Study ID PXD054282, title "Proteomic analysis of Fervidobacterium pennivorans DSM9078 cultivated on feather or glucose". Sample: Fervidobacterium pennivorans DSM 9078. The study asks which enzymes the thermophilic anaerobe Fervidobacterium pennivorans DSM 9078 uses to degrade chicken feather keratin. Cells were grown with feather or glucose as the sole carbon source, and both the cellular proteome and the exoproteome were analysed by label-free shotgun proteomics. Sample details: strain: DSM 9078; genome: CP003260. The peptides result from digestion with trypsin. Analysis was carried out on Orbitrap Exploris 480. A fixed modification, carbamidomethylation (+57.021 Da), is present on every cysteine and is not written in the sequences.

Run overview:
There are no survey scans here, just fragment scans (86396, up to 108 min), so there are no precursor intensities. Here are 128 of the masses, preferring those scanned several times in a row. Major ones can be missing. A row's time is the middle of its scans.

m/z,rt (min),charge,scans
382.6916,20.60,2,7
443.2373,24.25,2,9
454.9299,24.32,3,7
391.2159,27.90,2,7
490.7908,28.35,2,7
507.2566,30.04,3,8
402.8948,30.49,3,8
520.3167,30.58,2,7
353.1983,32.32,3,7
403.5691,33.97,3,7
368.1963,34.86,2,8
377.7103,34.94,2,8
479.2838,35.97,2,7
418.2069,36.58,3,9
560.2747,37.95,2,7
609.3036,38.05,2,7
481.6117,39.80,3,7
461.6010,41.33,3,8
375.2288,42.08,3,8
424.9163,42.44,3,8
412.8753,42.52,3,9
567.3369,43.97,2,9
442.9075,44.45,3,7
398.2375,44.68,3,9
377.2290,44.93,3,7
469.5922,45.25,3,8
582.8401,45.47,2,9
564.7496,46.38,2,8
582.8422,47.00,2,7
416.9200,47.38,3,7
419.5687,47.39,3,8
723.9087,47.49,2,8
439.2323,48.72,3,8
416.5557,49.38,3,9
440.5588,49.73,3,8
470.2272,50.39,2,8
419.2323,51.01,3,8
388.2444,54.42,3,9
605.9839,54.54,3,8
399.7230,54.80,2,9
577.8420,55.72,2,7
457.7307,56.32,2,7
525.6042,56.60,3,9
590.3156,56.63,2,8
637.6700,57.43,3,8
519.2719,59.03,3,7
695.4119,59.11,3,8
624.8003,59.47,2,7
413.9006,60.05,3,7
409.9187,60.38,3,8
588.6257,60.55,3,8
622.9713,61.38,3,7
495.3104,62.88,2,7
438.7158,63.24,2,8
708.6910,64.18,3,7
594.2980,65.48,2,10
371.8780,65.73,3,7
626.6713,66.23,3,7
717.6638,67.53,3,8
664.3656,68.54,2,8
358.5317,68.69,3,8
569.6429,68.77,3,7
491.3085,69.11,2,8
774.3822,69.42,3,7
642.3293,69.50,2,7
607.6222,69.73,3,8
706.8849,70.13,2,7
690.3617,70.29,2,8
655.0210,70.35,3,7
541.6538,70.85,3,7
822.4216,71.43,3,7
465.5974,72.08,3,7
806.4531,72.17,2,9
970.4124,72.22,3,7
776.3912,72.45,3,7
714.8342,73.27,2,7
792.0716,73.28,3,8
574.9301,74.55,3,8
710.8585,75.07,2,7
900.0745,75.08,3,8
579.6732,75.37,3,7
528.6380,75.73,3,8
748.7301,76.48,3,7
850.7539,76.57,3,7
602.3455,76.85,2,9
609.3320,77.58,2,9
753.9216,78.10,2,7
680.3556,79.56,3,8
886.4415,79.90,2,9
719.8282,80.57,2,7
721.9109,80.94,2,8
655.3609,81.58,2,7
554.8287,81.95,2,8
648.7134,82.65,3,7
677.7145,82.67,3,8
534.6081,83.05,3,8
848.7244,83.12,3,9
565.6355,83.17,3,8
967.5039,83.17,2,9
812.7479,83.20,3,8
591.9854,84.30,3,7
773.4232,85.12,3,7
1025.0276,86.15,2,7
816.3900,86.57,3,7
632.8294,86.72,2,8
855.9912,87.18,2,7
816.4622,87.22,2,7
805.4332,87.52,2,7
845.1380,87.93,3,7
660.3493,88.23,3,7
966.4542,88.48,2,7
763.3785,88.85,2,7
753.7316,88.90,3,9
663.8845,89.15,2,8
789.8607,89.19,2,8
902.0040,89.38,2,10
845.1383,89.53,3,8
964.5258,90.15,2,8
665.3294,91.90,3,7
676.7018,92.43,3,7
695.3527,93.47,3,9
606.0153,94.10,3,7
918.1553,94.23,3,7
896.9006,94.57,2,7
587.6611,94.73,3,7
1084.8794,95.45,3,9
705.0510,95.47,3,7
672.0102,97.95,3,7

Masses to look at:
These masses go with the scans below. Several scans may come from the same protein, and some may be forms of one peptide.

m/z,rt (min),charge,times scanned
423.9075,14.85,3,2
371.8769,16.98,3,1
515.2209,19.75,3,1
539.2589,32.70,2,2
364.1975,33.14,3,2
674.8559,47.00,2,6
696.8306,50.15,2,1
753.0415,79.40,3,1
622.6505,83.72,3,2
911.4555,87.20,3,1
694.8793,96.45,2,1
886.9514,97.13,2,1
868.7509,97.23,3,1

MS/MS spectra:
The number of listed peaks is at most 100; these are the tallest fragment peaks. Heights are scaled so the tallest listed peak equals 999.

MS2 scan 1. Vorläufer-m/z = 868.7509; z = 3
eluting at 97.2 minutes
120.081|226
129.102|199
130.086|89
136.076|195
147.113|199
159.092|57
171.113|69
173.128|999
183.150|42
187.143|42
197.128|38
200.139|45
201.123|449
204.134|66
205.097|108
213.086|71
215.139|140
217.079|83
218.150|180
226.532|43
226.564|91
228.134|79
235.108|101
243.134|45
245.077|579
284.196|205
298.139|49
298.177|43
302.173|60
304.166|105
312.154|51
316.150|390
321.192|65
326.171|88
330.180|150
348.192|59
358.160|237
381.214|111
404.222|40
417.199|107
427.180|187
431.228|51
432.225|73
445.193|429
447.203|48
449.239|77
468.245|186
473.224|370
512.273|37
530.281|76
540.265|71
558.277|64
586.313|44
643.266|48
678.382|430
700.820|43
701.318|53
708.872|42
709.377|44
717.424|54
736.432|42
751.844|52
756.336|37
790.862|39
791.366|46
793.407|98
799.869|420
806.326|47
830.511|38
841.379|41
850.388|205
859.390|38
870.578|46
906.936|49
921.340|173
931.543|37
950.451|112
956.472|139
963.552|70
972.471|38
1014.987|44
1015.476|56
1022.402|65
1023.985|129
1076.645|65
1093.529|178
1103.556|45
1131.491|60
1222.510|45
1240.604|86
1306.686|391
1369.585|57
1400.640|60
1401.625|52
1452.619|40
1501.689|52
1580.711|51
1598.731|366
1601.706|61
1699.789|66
Fragment assignments: 147.113 y1+ +K, 218.150 y2+ +A, 381.214 y3+ +Y, 468.245 y4+ +S, 678.382 y6+ +PI, 793.407 y7+ +D, 956.472 y8+ +Y, 1093.529 y9+ +H, 1240.604 y10+ +F, 1400.640 y11+ +C, 700.820 y11++, 1501.689 y12+ +T, 1598.731 y13+ +P, 799.869 y13++, 1699.789 y14+ +T, 850.388 y14++, 906.936 y15++ +L, 950.451 y16++ +S, 1023.985 y17++ +F, 201.123 b2+ +SI, 316.150 b3+ +D, 445.193 b4+ +E, 558.277 b5+ +I, 1103.556 b10+, 129.102 y1-H2O+, 130.086 y1-NH3+, 200.139 y2-H2O+, 1580.711 y13-H2O+, 790.862 y13-H2O++, 1014.987 y17-H2O++, 1015.476 y17-NH3++, 298.139 b3-H2O+, 427.180 b4-H2O+, 540.265 b5-H2O+, 173.128 a2+, 417.199 a4+, 530.281 a5+, 187.143 int LT-CO, 197.128 int LT-H2O, 213.086 int DP, 215.139 int LT, 235.108 int FS, 243.134 int EI, 245.077 int DE, 298.177 int PIS, 302.173 int SLT, 326.171 int DPI, 330.180 int IFS-H2O, 348.192 int IFS, 358.160 int IDE, 449.239 int FSLT, 643.266 int PTCFH, 806.326 int PTCFHY, 120.081 immonium F, 136.076 immonium Y, 701.318 y11++ 13C, 791.366 y13-H2O++ 13C
Best candidate: SIDEIFSLTPTCFHYDPISYAK
Conf.: 99%
Other contenders: none found
From: Serine hydrolase (FSH1) (Ferpe_0578, H9UB17)

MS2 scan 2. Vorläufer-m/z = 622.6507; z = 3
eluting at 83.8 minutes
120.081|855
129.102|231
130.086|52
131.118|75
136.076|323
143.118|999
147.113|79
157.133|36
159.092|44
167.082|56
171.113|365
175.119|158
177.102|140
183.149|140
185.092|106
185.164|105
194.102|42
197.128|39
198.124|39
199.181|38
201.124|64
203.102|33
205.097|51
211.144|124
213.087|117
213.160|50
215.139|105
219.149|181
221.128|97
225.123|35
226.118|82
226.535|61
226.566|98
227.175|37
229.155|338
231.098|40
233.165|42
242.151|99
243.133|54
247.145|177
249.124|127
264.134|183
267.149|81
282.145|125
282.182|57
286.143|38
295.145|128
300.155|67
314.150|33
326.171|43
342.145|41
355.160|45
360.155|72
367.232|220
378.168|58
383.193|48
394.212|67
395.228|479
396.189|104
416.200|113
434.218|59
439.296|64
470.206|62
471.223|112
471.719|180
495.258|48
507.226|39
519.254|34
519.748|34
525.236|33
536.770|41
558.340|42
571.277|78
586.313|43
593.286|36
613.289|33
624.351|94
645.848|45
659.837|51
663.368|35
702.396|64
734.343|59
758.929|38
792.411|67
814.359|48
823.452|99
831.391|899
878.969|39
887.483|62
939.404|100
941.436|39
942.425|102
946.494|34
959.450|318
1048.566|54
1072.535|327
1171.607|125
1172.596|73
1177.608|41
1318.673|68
Fragment assignments: 175.119 y1+ +R, 434.218 y3+ +MQ, 571.277 y4+ +H, 286.143 y4++, 734.343 y5+ +Y, 831.391 y6+ +P, 416.200 y6++, 959.450 y7+ +Q, 1072.535 y8+ +I, 536.770 y8++, 1171.607 y9+ +V, 1318.673 y10+ +F, 659.837 y10++, 171.113 b2+ +GI, 300.155 b3+ +E, 814.359 y6-NH3+, 942.425 y7-NH3+, 471.719 y7-NH3++, 282.145 b3-H2O+, 383.193 b4-H2O+, 143.118 a2+, 185.164 int VI-CO, 198.124 int QP-CO, 203.102 int ET-CO, 213.087 int ET-H2O, 213.160 int VI, 215.139 int IE-CO, 219.149 int FV-CO, 221.128 int TF-CO, 225.123 int IE-H2O, 226.118 int QP, 231.098 int ET, 242.151 int IQ, 243.133 int IE, 247.145 int FV, 249.124 int TF, 267.149 int FF-CO, 295.145 int FF, 360.155 int ETF-H2O, 378.168 int ETF, 394.212 int FFV, 396.189 int TFF, 495.258 int TFFV, 525.236 int ETFF, 120.081 immonium F, 136.076 immonium Y
Best candidate: GIETFFVIQPYHMQR
Conf.: 99%
Other contenders: none found
From: Serine hydrolase (FSH1) (Ferpe_0578, H9UB17)

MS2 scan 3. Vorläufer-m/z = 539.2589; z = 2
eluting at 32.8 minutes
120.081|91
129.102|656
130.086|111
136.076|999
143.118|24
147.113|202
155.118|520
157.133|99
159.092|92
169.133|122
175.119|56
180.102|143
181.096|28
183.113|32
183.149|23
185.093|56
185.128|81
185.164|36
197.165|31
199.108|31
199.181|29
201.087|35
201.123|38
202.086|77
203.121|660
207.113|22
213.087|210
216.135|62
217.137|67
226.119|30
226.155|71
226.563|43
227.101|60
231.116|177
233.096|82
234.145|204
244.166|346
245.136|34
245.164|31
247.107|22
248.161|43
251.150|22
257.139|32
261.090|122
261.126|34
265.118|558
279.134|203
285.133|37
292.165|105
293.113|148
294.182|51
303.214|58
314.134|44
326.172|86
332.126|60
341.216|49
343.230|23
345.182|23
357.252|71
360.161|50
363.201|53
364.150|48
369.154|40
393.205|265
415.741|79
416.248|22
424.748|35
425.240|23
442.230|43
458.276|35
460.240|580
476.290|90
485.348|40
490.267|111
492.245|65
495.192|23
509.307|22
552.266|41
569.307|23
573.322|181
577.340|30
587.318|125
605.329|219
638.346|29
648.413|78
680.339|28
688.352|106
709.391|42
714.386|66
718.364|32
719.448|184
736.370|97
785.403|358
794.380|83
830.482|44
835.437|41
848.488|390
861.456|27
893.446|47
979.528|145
Fragment assignments: 147.113 y1+ +K, 234.145 y2+ +S, 460.240 y4+ +PE, 573.322 y5+ +I, 688.352 y6+ +D, 785.403 y7+ +P, 393.205 y7++, 293.113 b2+ +YE, 129.102 y1-H2O+, 130.086 y1-NH3+, 216.135 y2-H2O+, 442.230 y4-H2O+, 265.118 a2+, 314.134 int PES, 326.172 int PDI, 552.266 int PDIPE, 136.076 immonium Y
Best candidate: YEPDIPESK
Conf.: 99%
Other contenders: none found
From: Serine hydrolase (FSH1) (Ferpe_0578, H9UB17)

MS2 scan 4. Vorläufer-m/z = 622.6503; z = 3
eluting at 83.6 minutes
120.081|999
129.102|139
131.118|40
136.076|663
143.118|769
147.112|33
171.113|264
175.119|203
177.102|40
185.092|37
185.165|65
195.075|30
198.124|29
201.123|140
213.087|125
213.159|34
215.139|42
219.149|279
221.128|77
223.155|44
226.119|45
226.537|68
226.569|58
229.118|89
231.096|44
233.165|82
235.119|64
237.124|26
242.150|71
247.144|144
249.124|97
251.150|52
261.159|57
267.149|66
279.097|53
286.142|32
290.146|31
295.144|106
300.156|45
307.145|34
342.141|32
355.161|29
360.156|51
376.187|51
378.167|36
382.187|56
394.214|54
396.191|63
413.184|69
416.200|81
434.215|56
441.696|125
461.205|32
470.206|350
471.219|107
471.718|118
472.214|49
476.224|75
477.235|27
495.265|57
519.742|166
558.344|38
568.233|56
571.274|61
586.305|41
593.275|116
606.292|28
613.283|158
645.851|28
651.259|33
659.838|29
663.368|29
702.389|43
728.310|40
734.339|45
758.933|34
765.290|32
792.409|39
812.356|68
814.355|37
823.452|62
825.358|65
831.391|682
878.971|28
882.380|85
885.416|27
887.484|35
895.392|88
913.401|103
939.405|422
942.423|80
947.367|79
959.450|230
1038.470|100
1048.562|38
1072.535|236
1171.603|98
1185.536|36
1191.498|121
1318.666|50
The same precursor as scan 2 and at about the same time. The peaks in common include that scan's y5+, y6+, y6++, y7+, y8+, y9+, y10+ and y10++.
Fragment assignments: 175.119 y1+ +R, 434.215 y3+ +MQ, 571.274 y4+ +H, 286.142 y4++, 734.339 y5+ +Y, 831.391 y6+ +P, 416.200 y6++, 959.450 y7+ +Q, 1072.535 y8+ +I, 1171.603 y9+ +V, 586.305 y9++, 1318.666 y10+ +F, 659.838 y10++, 171.113 b2+ +GI, 300.156 b3+ +E, 942.423 y7-NH3+, 471.718 y7-NH3++, 143.118 a2+, 185.165 int VI-CO, 198.124 int QP-CO, 213.087 int ET-H2O, 213.159 int VI, 219.149 int FV-CO, 221.128 int TF-CO, 226.119 int QP, 231.096 int ET, 242.150 int IQ, 247.144 int FV, 249.124 int TF, 267.149 int FF-CO, 295.144 int FF, 360.156 int ETF-H2O, 378.167 int ETF, 394.214 int FFV, 396.191 int TFF, 120.081 immonium F, 136.076 immonium Y
Best candidate: GIETFFVIQPYHMQR
Conf.: 99%
Other contenders: none found
From: Serine hydrolase (FSH1) (Ferpe_0578, H9UB17)

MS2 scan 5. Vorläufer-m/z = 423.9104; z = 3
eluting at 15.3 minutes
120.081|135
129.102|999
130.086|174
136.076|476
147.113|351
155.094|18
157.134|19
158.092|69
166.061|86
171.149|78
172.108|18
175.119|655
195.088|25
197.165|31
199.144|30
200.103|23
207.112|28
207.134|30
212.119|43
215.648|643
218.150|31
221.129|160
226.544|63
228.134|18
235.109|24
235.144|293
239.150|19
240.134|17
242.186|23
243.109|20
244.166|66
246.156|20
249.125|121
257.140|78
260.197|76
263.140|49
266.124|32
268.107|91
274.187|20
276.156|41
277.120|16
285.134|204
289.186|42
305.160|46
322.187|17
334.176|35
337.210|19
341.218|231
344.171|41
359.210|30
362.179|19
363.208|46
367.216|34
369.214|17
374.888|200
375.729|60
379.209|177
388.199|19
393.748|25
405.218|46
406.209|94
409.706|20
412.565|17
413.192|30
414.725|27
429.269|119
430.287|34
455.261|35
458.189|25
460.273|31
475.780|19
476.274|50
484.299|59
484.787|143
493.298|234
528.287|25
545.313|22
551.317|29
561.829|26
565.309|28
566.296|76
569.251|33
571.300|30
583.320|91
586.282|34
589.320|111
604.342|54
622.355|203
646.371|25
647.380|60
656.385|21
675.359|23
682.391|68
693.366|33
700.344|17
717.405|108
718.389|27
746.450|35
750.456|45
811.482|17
Fragment assignments: 175.119 y1+ +R, 430.287 y3+ +VR, 215.648 y3++, 545.313 y4+ +D, 337.210 y5++ +K, 393.748 y6++ +I, 429.269 y7++ +A, 493.298 y8++ +Q, 561.829 y9++ +H, 374.888 y9+++, 285.134 b2+ +FH, 413.192 b3+ +Q, 363.208 b6++ +AIK, 158.092 y1-NH3+, 207.134 y3-NH3++, 528.287 y4-NH3+, 656.385 y5-NH3+, 484.787 y8-NH3++, 257.140 a2+, 120.081 immonium F
Best candidate: FHQAIKDVRR
Conf.: 99%
Other contenders: none found
From: Serine hydrolase (FSH1) (Ferpe_0578, H9UB17)

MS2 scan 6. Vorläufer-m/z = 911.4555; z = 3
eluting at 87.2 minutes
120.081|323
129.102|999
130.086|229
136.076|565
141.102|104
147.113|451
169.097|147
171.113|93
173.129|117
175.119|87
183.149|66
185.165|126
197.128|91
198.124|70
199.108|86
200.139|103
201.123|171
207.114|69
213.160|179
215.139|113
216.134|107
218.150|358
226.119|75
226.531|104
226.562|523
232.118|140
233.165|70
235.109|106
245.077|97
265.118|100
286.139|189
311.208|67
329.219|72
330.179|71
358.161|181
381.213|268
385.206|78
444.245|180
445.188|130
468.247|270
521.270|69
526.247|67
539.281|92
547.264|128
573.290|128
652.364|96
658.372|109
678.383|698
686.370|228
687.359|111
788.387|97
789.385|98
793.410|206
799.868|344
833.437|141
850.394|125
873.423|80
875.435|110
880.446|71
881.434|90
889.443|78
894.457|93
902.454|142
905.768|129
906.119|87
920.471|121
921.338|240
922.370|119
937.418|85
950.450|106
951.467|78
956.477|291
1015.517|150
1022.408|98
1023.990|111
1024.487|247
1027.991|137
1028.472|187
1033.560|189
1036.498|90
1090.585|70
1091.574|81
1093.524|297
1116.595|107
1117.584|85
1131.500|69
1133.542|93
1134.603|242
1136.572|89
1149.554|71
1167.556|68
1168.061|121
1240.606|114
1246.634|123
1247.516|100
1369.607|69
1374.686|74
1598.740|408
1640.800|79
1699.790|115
Relative to scan 1, the neutral mass is about 128.11 Da heavier. The peaks in common include that scan's y9+, y10+, y13+, y13++, y14+, y14++, y16++ and y17++.
Fragment assignments: 147.113 y1+ +K, 218.150 y2+ +A, 381.213 y3+ +Y, 468.247 y4+ +S, 678.383 y6+ +PI, 793.410 y7+ +D, 956.477 y8+ +Y, 1093.524 y9+ +H, 547.264 y9++, 1240.606 y10+ +F, 1598.740 y13+ +PTC, 799.868 y13++, 1699.790 y14+ +T, 850.394 y14++, 950.450 y16++ +SL, 1023.990 y17++ +F, 216.134 b2+ +KS, 329.219 b3+ +I, 444.245 b4+ +D, 573.290 b5+ +E, 686.370 b6+ +I, 833.437 b7+ +F, 920.471 b8+ +S, 1033.560 b9+ +L, 1134.603 b10+ +T, 1027.991 b17++, 129.102 y1-H2O+, 130.086 y1-NH3+, 200.139 y2-H2O+, 201.123 y2-NH3+, 198.124 b2-H2O+, 199.108 b2-NH3+, 311.208 b3-H2O+, 902.454 b8-H2O+, 1116.595 b10-H2O+, 1117.584 b10-NH3+, 1167.556 b20-H2O++, 1168.061 b20-NH3++, 905.768 precursor-NH3+++, 197.128 int LT-H2O, 207.114 int FS-CO, 215.139 int LT, 235.109 int FS, 245.077 int DE, 358.161 int IDE, 120.081 immonium F, 136.076 immonium Y, 1024.487 y17++ 13C
Best candidate: KSIDEIFSLTPTCFHYDPISYAK
Conf.: 90%
Other contenders: none found
From: Serine hydrolase (FSH1) (Ferpe_0578, H9UB17)

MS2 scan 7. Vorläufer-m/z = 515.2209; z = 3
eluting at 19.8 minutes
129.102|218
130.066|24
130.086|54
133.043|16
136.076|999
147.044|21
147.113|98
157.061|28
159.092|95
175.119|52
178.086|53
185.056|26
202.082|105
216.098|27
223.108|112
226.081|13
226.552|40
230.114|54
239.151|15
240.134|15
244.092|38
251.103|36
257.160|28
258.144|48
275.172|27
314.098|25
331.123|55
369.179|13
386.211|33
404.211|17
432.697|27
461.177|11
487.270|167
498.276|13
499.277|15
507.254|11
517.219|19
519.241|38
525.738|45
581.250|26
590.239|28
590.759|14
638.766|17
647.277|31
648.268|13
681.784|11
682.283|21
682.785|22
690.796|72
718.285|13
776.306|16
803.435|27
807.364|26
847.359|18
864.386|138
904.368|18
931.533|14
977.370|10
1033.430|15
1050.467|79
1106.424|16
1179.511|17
Fragment assignments: 147.113 y1+ +K, 275.172 y2+ +Q, 404.211 y3+ +E, 519.241 y4+ +D, 807.364 y6+ +CK, 864.386 y7+ +G, 432.697 y7++, 1050.467 y8+ +W, 525.738 y8++, 1179.511 y9+ +E, 647.277 y10++ +N, 690.796 y11++ +S, 251.103 b2+ +YS, 129.102 y1-H2O+, 130.086 y1-NH3+, 257.160 y2-H2O+, 258.144 y2-NH3+, 847.359 y7-NH3+, 517.219 y8-NH3++, 581.250 y9-H2O++, 638.766 y10-NH3++, 681.784 y11-H2O++, 682.283 y11-NH3++, 223.108 a2+, 202.082 int SN, 216.098 int NE-CO, 226.081 int NE-H2O, 244.092 int NE, 331.123 int SNE, 133.043 immonium C(cam), 136.076 immonium Y, 159.092 immonium W, 682.785 y11-NH3++ 13C
Best candidate: YSNEWGCKDEQK
Conf.: 99%
Other contenders: none found
From: Serine hydrolase (FSH1) (Ferpe_0578, H9UB17)

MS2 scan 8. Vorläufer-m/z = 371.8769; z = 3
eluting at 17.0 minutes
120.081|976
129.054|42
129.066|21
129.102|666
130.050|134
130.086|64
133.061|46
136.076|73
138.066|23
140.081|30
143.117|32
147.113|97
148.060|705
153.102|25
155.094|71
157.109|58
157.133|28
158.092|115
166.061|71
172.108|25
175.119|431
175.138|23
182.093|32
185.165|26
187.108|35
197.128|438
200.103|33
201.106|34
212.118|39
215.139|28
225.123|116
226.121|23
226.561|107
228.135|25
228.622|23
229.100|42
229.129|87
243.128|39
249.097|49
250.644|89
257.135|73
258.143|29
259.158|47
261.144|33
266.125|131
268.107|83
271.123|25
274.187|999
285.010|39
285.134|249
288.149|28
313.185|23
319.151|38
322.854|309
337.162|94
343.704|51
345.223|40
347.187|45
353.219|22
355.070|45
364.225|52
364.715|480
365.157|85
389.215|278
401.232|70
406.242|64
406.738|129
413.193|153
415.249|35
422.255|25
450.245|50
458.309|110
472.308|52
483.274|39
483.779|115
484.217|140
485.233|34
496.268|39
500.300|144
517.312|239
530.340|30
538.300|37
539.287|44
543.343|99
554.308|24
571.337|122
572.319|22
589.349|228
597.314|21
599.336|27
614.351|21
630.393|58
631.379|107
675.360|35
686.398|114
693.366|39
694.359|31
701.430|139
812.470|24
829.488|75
Compared with scan 5, the neutral mass is about 156.10 Da lighter. Recurring here: that scan's b2+, b3+ and y1+. Shifted by that mass, divided by the ion's charge: scan 5's y3+ to 274.187 (y2+ here), y4+ to 389.215 (y3+ here), y5++ to 259.158 (y4++ here), y8++ to 415.249 (y7++ here), y9++ to 483.779 (y8++ here).
Fragment assignments: 175.119 y1+ +R, 274.187 y2+ +V, 389.215 y3+ +D, 517.312 y4+ +K, 259.158 y4++, 630.393 y5+ +I, 701.430 y6+ +A, 829.488 y7+ +Q, 415.249 y7++, 483.779 y8++ +H, 322.854 y8+++, 285.134 b2+ +FH, 413.193 b3+ +Q, 597.314 b5+ +AI, 157.109 y1-H2O+, 158.092 y1-NH3+, 250.644 y4-NH3++, 812.470 y7-NH3+, 406.242 y7-H2O++, 406.738 y7-NH3++, 313.185 int QAI, 337.162 int HQA, 450.245 int HQAI, 120.081 immonium F
Best candidate: FHQAIKDVR
Conf.: 99%
Other contenders: none found
From: Serine hydrolase (FSH1) (Ferpe_0578, H9UB17)

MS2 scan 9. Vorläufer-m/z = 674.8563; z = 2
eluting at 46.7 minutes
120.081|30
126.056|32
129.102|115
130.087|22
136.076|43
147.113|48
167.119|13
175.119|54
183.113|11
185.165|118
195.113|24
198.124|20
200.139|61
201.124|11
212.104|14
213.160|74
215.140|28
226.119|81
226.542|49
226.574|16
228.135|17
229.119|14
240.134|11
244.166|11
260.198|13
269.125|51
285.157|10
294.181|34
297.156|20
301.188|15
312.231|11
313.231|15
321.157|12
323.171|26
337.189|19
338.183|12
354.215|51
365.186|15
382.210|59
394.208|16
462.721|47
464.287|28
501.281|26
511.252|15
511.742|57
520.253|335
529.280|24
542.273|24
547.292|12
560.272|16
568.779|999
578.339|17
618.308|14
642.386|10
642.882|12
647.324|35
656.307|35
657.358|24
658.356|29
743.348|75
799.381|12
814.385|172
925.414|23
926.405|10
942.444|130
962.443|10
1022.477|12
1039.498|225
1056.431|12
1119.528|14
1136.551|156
Fragment assignments: 175.119 y1+ +R, 338.183 y2+ +Y, 542.273 y4+ +GF, 743.348 y6+ +SN, 814.385 y7+ +A, 942.444 y8+ +Q, 1039.498 y9+ +P, 520.253 y9++, 1136.551 y10+ +P, 568.779 y10++, 213.160 b2+ +VI, 321.157 y2-NH3+, 925.414 y8-NH3+, 462.721 y8-H2O++, 1022.477 y9-NH3+, 511.252 y9-H2O++, 511.742 y9-NH3++, 1119.528 y10-NH3+, 185.165 a2+, 167.119 int PP-CO, 195.113 int PP, 198.124 int PQ-CO, 226.119 int PQ, 297.156 int PQA, 323.171 int PPQ, 394.208 int PPQA, 120.081 immonium F, 136.076 immonium Y
Best candidate: VIPPQASNGFYR
Conf.: 99%
Other contenders: none found
From: Serine hydrolase (FSH1) (Ferpe_0578, H9UB17)

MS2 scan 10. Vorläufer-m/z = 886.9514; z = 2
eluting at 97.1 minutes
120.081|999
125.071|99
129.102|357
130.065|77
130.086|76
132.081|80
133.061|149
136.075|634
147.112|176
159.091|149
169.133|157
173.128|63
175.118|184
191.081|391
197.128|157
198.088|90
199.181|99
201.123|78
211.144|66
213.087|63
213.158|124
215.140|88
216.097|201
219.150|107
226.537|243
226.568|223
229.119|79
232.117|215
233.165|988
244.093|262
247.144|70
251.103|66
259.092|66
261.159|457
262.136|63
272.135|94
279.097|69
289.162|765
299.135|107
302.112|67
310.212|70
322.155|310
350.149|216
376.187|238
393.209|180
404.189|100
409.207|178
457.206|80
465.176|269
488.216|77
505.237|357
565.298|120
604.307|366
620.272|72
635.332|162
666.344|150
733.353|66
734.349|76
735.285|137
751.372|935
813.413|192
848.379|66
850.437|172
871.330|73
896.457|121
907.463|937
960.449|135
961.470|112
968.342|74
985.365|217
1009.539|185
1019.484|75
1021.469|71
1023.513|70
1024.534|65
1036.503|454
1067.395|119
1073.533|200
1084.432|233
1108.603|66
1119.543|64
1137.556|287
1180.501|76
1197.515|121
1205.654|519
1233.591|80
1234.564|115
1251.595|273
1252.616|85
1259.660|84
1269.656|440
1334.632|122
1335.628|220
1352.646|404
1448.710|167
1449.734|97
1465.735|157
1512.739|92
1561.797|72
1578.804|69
Fragment assignments: 147.112 y1+ +K, 262.136 y2+ +D, 409.207 y3+ +F, 565.298 y5+ +GV, 666.344 y6+ +T, 813.413 y7+ +F, 960.449 y8+ +M[Oxidation], 1073.533 y9+ +L, 1269.656 y11+ +PV, 635.332 y11++, 1512.739 y13+ +DQ, 261.159 b2+ +FI, 376.187 b3+ +D, 129.102 y1-H2O+, 130.086 y1-NH3+, 1009.539 y9-CH4SO+, 1108.603 y10-CH4SO+, 1205.654 y11-CH4SO+, 1252.616 y11-NH3+, 233.165 a2+, 310.212 int PVL, 120.081 immonium F
Best candidate: FIDQPVLM[Oxidation]FTGVFDK
Conf.: 99%
Other contenders: none found
From: Serine hydrolase (FSH1) (Ferpe_0578, H9UB17)

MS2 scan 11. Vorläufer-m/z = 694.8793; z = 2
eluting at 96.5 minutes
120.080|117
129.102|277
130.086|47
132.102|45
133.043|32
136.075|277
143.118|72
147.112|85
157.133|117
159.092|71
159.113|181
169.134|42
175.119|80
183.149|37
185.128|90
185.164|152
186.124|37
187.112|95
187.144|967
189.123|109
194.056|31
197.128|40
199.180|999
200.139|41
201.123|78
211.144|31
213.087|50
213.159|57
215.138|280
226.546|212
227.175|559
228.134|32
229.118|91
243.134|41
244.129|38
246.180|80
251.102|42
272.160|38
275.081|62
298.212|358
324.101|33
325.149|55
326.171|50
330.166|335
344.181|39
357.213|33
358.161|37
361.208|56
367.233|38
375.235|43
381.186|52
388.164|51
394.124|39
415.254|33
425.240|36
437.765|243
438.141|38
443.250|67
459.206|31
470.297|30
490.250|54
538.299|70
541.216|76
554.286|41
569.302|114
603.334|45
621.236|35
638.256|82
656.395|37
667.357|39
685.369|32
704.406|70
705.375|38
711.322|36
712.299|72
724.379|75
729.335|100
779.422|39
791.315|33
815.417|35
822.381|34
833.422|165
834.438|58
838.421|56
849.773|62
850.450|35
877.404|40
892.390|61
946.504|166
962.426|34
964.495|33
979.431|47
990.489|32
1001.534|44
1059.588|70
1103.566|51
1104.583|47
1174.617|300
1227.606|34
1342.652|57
Fragment assignments: 147.112 y1+ +K, 246.180 y2+ +V, 361.208 y3+ +D, 490.250 y4+ +E, 603.334 y5+ +L, 833.422 y7+ +ET, 946.504 y8+ +L, 1059.588 y9+ +L, 1174.617 y10+ +D, 215.138 b2+ +TI, 330.166 b3+ +D, 443.250 b4+ +L, 685.369 b6+ +LE, 129.102 y1-H2O+, 130.086 y1-NH3+, 344.181 y3-NH3+, 815.417 y7-H2O+, 197.128 b2-H2O+, 425.240 b4-H2O+, 667.357 b6-H2O+, 187.144 a2+, 415.254 a4+, 358.161 int LED, 459.206 int TLED
Best candidate: TIDLLETLEDVK
Conf.: 99%
Other contenders: none found
From: Serine hydrolase (FSH1) (Ferpe_0578, H9UB17)

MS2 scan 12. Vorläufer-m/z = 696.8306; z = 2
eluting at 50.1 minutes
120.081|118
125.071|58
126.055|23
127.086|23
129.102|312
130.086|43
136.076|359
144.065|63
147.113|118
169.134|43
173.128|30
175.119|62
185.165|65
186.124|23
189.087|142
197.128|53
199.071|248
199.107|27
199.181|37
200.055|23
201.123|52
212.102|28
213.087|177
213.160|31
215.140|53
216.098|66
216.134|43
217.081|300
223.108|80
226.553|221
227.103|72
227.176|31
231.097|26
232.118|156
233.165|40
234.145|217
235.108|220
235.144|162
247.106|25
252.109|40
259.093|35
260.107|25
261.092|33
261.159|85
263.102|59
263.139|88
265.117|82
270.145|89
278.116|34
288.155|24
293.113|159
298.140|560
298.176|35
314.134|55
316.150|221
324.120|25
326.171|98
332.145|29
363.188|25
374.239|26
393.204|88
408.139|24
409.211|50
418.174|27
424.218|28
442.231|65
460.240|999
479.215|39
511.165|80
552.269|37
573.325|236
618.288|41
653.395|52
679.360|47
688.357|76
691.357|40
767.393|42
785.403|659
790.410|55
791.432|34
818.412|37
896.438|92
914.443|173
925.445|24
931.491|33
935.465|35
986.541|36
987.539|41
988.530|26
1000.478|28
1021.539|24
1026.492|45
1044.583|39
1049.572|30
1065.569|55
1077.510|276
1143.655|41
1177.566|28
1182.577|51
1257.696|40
Against scan 3, this peptide measures about 315.14 Da heavier. Shared peaks include that scan's y1+, y2+, y4+, y5+, y6+, y7+ and y7++.
Fragment assignments: 147.113 y1+ +K, 234.145 y2+ +S, 363.188 y3+ +E, 460.240 y4+ +P, 573.325 y5+ +I, 688.357 y6+ +D, 785.403 y7+ +P, 393.204 y7++, 914.443 y8+ +E, 1077.510 y9+ +Y, 217.081 b2+ +DT, 316.150 b3+ +V, 479.215 b4+ +Y, 129.102 y1-H2O+, 130.086 y1-NH3+, 216.134 y2-H2O+, 442.231 y4-H2O+, 767.393 y7-H2O+, 896.438 y8-H2O+, 199.071 b2-H2O+, 298.140 b3-H2O+, 189.087 a2+, 288.155 a3+, 173.128 int TV-CO, 199.107 int EP-CO, 201.123 int TV, 213.087 int PD, 227.103 int EP, 235.144 int VY-CO, 263.139 int VY, 265.117 int YE-CO, 293.113 int YE, 314.134 int PES, 326.171 int PDI, 552.269 int PDIPE, 136.076 immonium Y
Best candidate: DTVYEPDIPESK
Conf.: 99%
Other contenders: none found
From: Serine hydrolase (FSH1) (Ferpe_0578, H9UB17)

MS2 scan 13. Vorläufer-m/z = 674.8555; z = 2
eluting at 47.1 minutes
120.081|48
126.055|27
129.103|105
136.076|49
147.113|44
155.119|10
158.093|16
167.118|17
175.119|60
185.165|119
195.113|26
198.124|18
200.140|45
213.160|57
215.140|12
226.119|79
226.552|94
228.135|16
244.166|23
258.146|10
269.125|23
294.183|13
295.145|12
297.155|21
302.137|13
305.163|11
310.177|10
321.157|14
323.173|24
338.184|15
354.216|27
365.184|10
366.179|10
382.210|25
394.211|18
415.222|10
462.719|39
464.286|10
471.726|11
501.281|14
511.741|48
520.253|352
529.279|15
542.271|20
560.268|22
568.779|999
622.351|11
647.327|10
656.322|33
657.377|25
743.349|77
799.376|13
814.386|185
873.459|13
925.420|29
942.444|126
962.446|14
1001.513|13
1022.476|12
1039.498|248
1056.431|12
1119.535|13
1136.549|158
Same precursor as scan 9 and at about the same time. Shared peaks include that scan's y4+, y6+, y7+, y8+, y9+, y9++, y10+ and y10++.
Fragment assignments: 175.119 y1+ +R, 338.184 y2+ +Y, 542.271 y4+ +GF, 656.322 y5+ +N, 743.349 y6+ +S, 814.386 y7+ +A, 942.444 y8+ +Q, 471.726 y8++, 1039.498 y9+ +P, 520.253 y9++, 1136.549 y10+ +P, 568.779 y10++, 213.160 b2+ +VI, 158.093 y1-NH3+, 321.157 y2-NH3+, 925.420 y8-NH3+, 462.719 y8-H2O++, 1022.476 y9-NH3+, 511.741 y9-NH3++, 1119.535 y10-NH3+, 560.268 y10-NH3++, 185.165 a2+, 167.118 int PP-CO, 195.113 int PP, 198.124 int PQ-CO, 226.119 int PQ, 297.155 int PQA, 323.173 int PPQ, 394.211 int PPQA, 120.081 immonium F, 136.076 immonium Y
Best candidate: VIPPQASNGFYR
Conf.: 99%
Other contenders: none found
From: Serine hydrolase (FSH1) (Ferpe_0578, H9UB17)

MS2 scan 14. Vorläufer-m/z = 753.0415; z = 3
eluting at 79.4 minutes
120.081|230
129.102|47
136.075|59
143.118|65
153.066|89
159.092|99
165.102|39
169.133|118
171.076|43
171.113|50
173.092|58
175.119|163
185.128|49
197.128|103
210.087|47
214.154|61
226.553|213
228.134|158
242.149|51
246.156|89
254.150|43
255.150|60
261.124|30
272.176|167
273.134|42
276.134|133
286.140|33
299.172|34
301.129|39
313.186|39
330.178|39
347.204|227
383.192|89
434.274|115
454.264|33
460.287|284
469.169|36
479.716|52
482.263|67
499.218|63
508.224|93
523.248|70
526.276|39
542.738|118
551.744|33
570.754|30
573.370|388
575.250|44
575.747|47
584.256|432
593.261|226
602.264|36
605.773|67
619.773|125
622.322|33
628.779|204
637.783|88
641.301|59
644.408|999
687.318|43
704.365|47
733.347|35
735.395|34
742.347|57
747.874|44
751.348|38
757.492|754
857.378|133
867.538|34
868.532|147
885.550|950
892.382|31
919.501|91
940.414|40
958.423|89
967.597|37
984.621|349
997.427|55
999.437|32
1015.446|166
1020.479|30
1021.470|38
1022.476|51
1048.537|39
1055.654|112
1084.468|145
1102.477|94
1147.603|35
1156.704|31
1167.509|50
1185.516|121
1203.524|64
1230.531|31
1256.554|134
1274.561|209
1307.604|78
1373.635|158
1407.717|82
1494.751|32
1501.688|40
Fragment assignments: 919.501 y8+, 1048.537 y9+ +E, 1147.603 y10+ +V, 1407.717 y12+ +PY, 704.365 y12++, 1494.751 y13+ +S, 747.874 y13++, 1020.479 b16++, 129.102 y1-H2O+, 272.176 a2+, 136.075 immonium Y, 159.092 immonium W
Best candidate: WINWYSPYVEPVREGYAK
Conf.: 90%
Other contenders: none found
From: Serine hydrolase (FSH1) (Ferpe_0578, H9UB17)

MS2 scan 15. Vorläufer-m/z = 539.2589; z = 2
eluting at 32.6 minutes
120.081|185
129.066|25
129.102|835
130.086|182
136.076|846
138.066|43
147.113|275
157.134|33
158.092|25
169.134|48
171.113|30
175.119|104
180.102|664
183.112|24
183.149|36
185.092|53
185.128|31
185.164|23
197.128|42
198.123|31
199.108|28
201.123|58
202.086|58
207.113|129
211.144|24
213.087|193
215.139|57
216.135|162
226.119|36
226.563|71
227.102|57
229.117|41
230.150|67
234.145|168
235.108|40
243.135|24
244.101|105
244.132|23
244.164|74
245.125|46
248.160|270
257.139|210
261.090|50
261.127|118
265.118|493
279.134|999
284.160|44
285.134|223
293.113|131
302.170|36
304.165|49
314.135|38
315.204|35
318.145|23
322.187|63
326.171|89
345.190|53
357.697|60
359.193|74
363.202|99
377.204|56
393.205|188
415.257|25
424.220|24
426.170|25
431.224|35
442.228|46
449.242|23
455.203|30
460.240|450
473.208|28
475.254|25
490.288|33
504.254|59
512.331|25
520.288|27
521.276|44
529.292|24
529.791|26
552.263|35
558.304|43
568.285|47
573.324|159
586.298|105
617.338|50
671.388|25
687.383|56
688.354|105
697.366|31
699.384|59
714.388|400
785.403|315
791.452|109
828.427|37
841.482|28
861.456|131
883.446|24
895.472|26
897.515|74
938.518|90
The same precursor as scan 3 and at about the same time. Recurring here: scan 3's b2+, y1+, y2+, y4+, y5+, y6+, y7+ and y7++.
Fragment assignments: 147.113 y1+ +K, 234.145 y2+ +S, 460.240 y4+ +PE, 573.324 y5+ +I, 688.354 y6+ +D, 785.403 y7+ +P, 393.205 y7++, 293.113 b2+ +YE, 129.102 y1-H2O+, 130.086 y1-NH3+, 216.135 y2-H2O+, 442.228 y4-H2O+, 265.118 a2+, 314.135 int PES, 326.171 int PDI, 552.263 int PDIPE, 136.076 immonium Y
Best candidate: YEPDIPESK
Conf.: 99%
Other contenders: none found
From: Serine hydrolase (FSH1) (Ferpe_0578, H9UB17)

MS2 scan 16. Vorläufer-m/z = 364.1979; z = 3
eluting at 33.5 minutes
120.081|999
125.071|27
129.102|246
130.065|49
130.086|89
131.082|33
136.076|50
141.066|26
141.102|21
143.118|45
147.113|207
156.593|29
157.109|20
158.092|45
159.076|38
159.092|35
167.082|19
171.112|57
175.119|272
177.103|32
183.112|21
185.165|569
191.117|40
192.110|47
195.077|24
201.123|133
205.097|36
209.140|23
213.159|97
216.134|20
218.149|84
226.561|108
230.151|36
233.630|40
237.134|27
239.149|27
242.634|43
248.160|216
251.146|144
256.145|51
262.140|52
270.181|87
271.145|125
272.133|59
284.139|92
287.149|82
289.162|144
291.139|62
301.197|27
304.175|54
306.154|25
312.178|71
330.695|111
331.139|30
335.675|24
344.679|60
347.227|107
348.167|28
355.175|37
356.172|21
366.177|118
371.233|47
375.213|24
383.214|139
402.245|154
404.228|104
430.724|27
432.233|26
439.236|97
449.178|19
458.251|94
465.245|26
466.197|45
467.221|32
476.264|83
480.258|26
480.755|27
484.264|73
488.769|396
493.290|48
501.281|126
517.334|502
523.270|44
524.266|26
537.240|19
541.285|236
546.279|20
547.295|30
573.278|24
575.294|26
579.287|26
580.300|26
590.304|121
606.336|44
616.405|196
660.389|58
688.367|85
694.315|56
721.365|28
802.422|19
Fragment assignments: 147.113 y1+ +K, 218.149 y2+ +A, 404.228 y3+ +W, 501.281 y4+ +P, 251.146 y4++, 304.175 b2+ +FR, 375.213 b3+ +A, 476.264 b4+ +T, 590.304 b5+ +N, 129.102 y1-H2O+, 130.086 y1-NH3+, 201.123 y2-NH3+, 242.634 y4-NH3++, 287.149 b2-NH3+, 458.251 b4-H2O+, 573.278 b5-NH3+, 355.175 int PWA, 120.081 immonium F, 159.092 immonium W
Best candidate: FRATNPWAK
Conf.: 99%
Other contenders: none found
From: Serine hydrolase (FSH1) (Ferpe_0578, H9UB17)

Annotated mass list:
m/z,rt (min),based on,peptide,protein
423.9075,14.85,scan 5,FHQAIKDVRR,Serine hydrolase (FSH1) (H9UB17)
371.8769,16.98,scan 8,FHQAIKDVR,Serine hydrolase (FSH1) (H9UB17)
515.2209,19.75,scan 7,YSNEWGCKDEQK,Serine hydrolase (FSH1) (H9UB17)
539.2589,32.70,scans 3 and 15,YEPDIPESK,Serine hydrolase (FSH1) (H9UB17)
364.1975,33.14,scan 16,FRATNPWAK,Serine hydrolase (FSH1) (H9UB17)
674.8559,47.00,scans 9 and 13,VIPPQASNGFYR,Serine hydrolase (FSH1) (H9UB17)
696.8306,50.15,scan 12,DTVYEPDIPESK,Serine hydrolase (FSH1) (H9UB17)
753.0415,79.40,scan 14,WINWYSPYVEPVREGYAK,Serine hydrolase (FSH1) (H9UB17)
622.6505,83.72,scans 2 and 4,GIETFFVIQPYHMQR,Serine hydrolase (FSH1) (H9UB17)
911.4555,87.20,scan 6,KSIDEIFSLTPTCFHYDPISYAK,Serine hydrolase (FSH1) (H9UB17)
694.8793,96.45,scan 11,TIDLLETLEDVK,Serine hydrolase (FSH1) (H9UB17)
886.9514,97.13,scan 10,FIDQPVLM[Oxidation]FTGVFDK,Serine hydrolase (FSH1) (H9UB17)
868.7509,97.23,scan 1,SIDEIFSLTPTCFHYDPISYAK,Serine hydrolase (FSH1) (H9UB17)

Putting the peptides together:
- Scans 1, 2, 3, 4, 5, 6, 7, 8, 9, 10, 11, 12, 13, 14, 15 and 16: 13 peptides of Serine hydrolase (FSH1) (Ferpe_0578, H9UB17). These scans cover residues 28-39, 46-54, 80-94, 117-138, 178-207 and 223-272 of its 321 residues.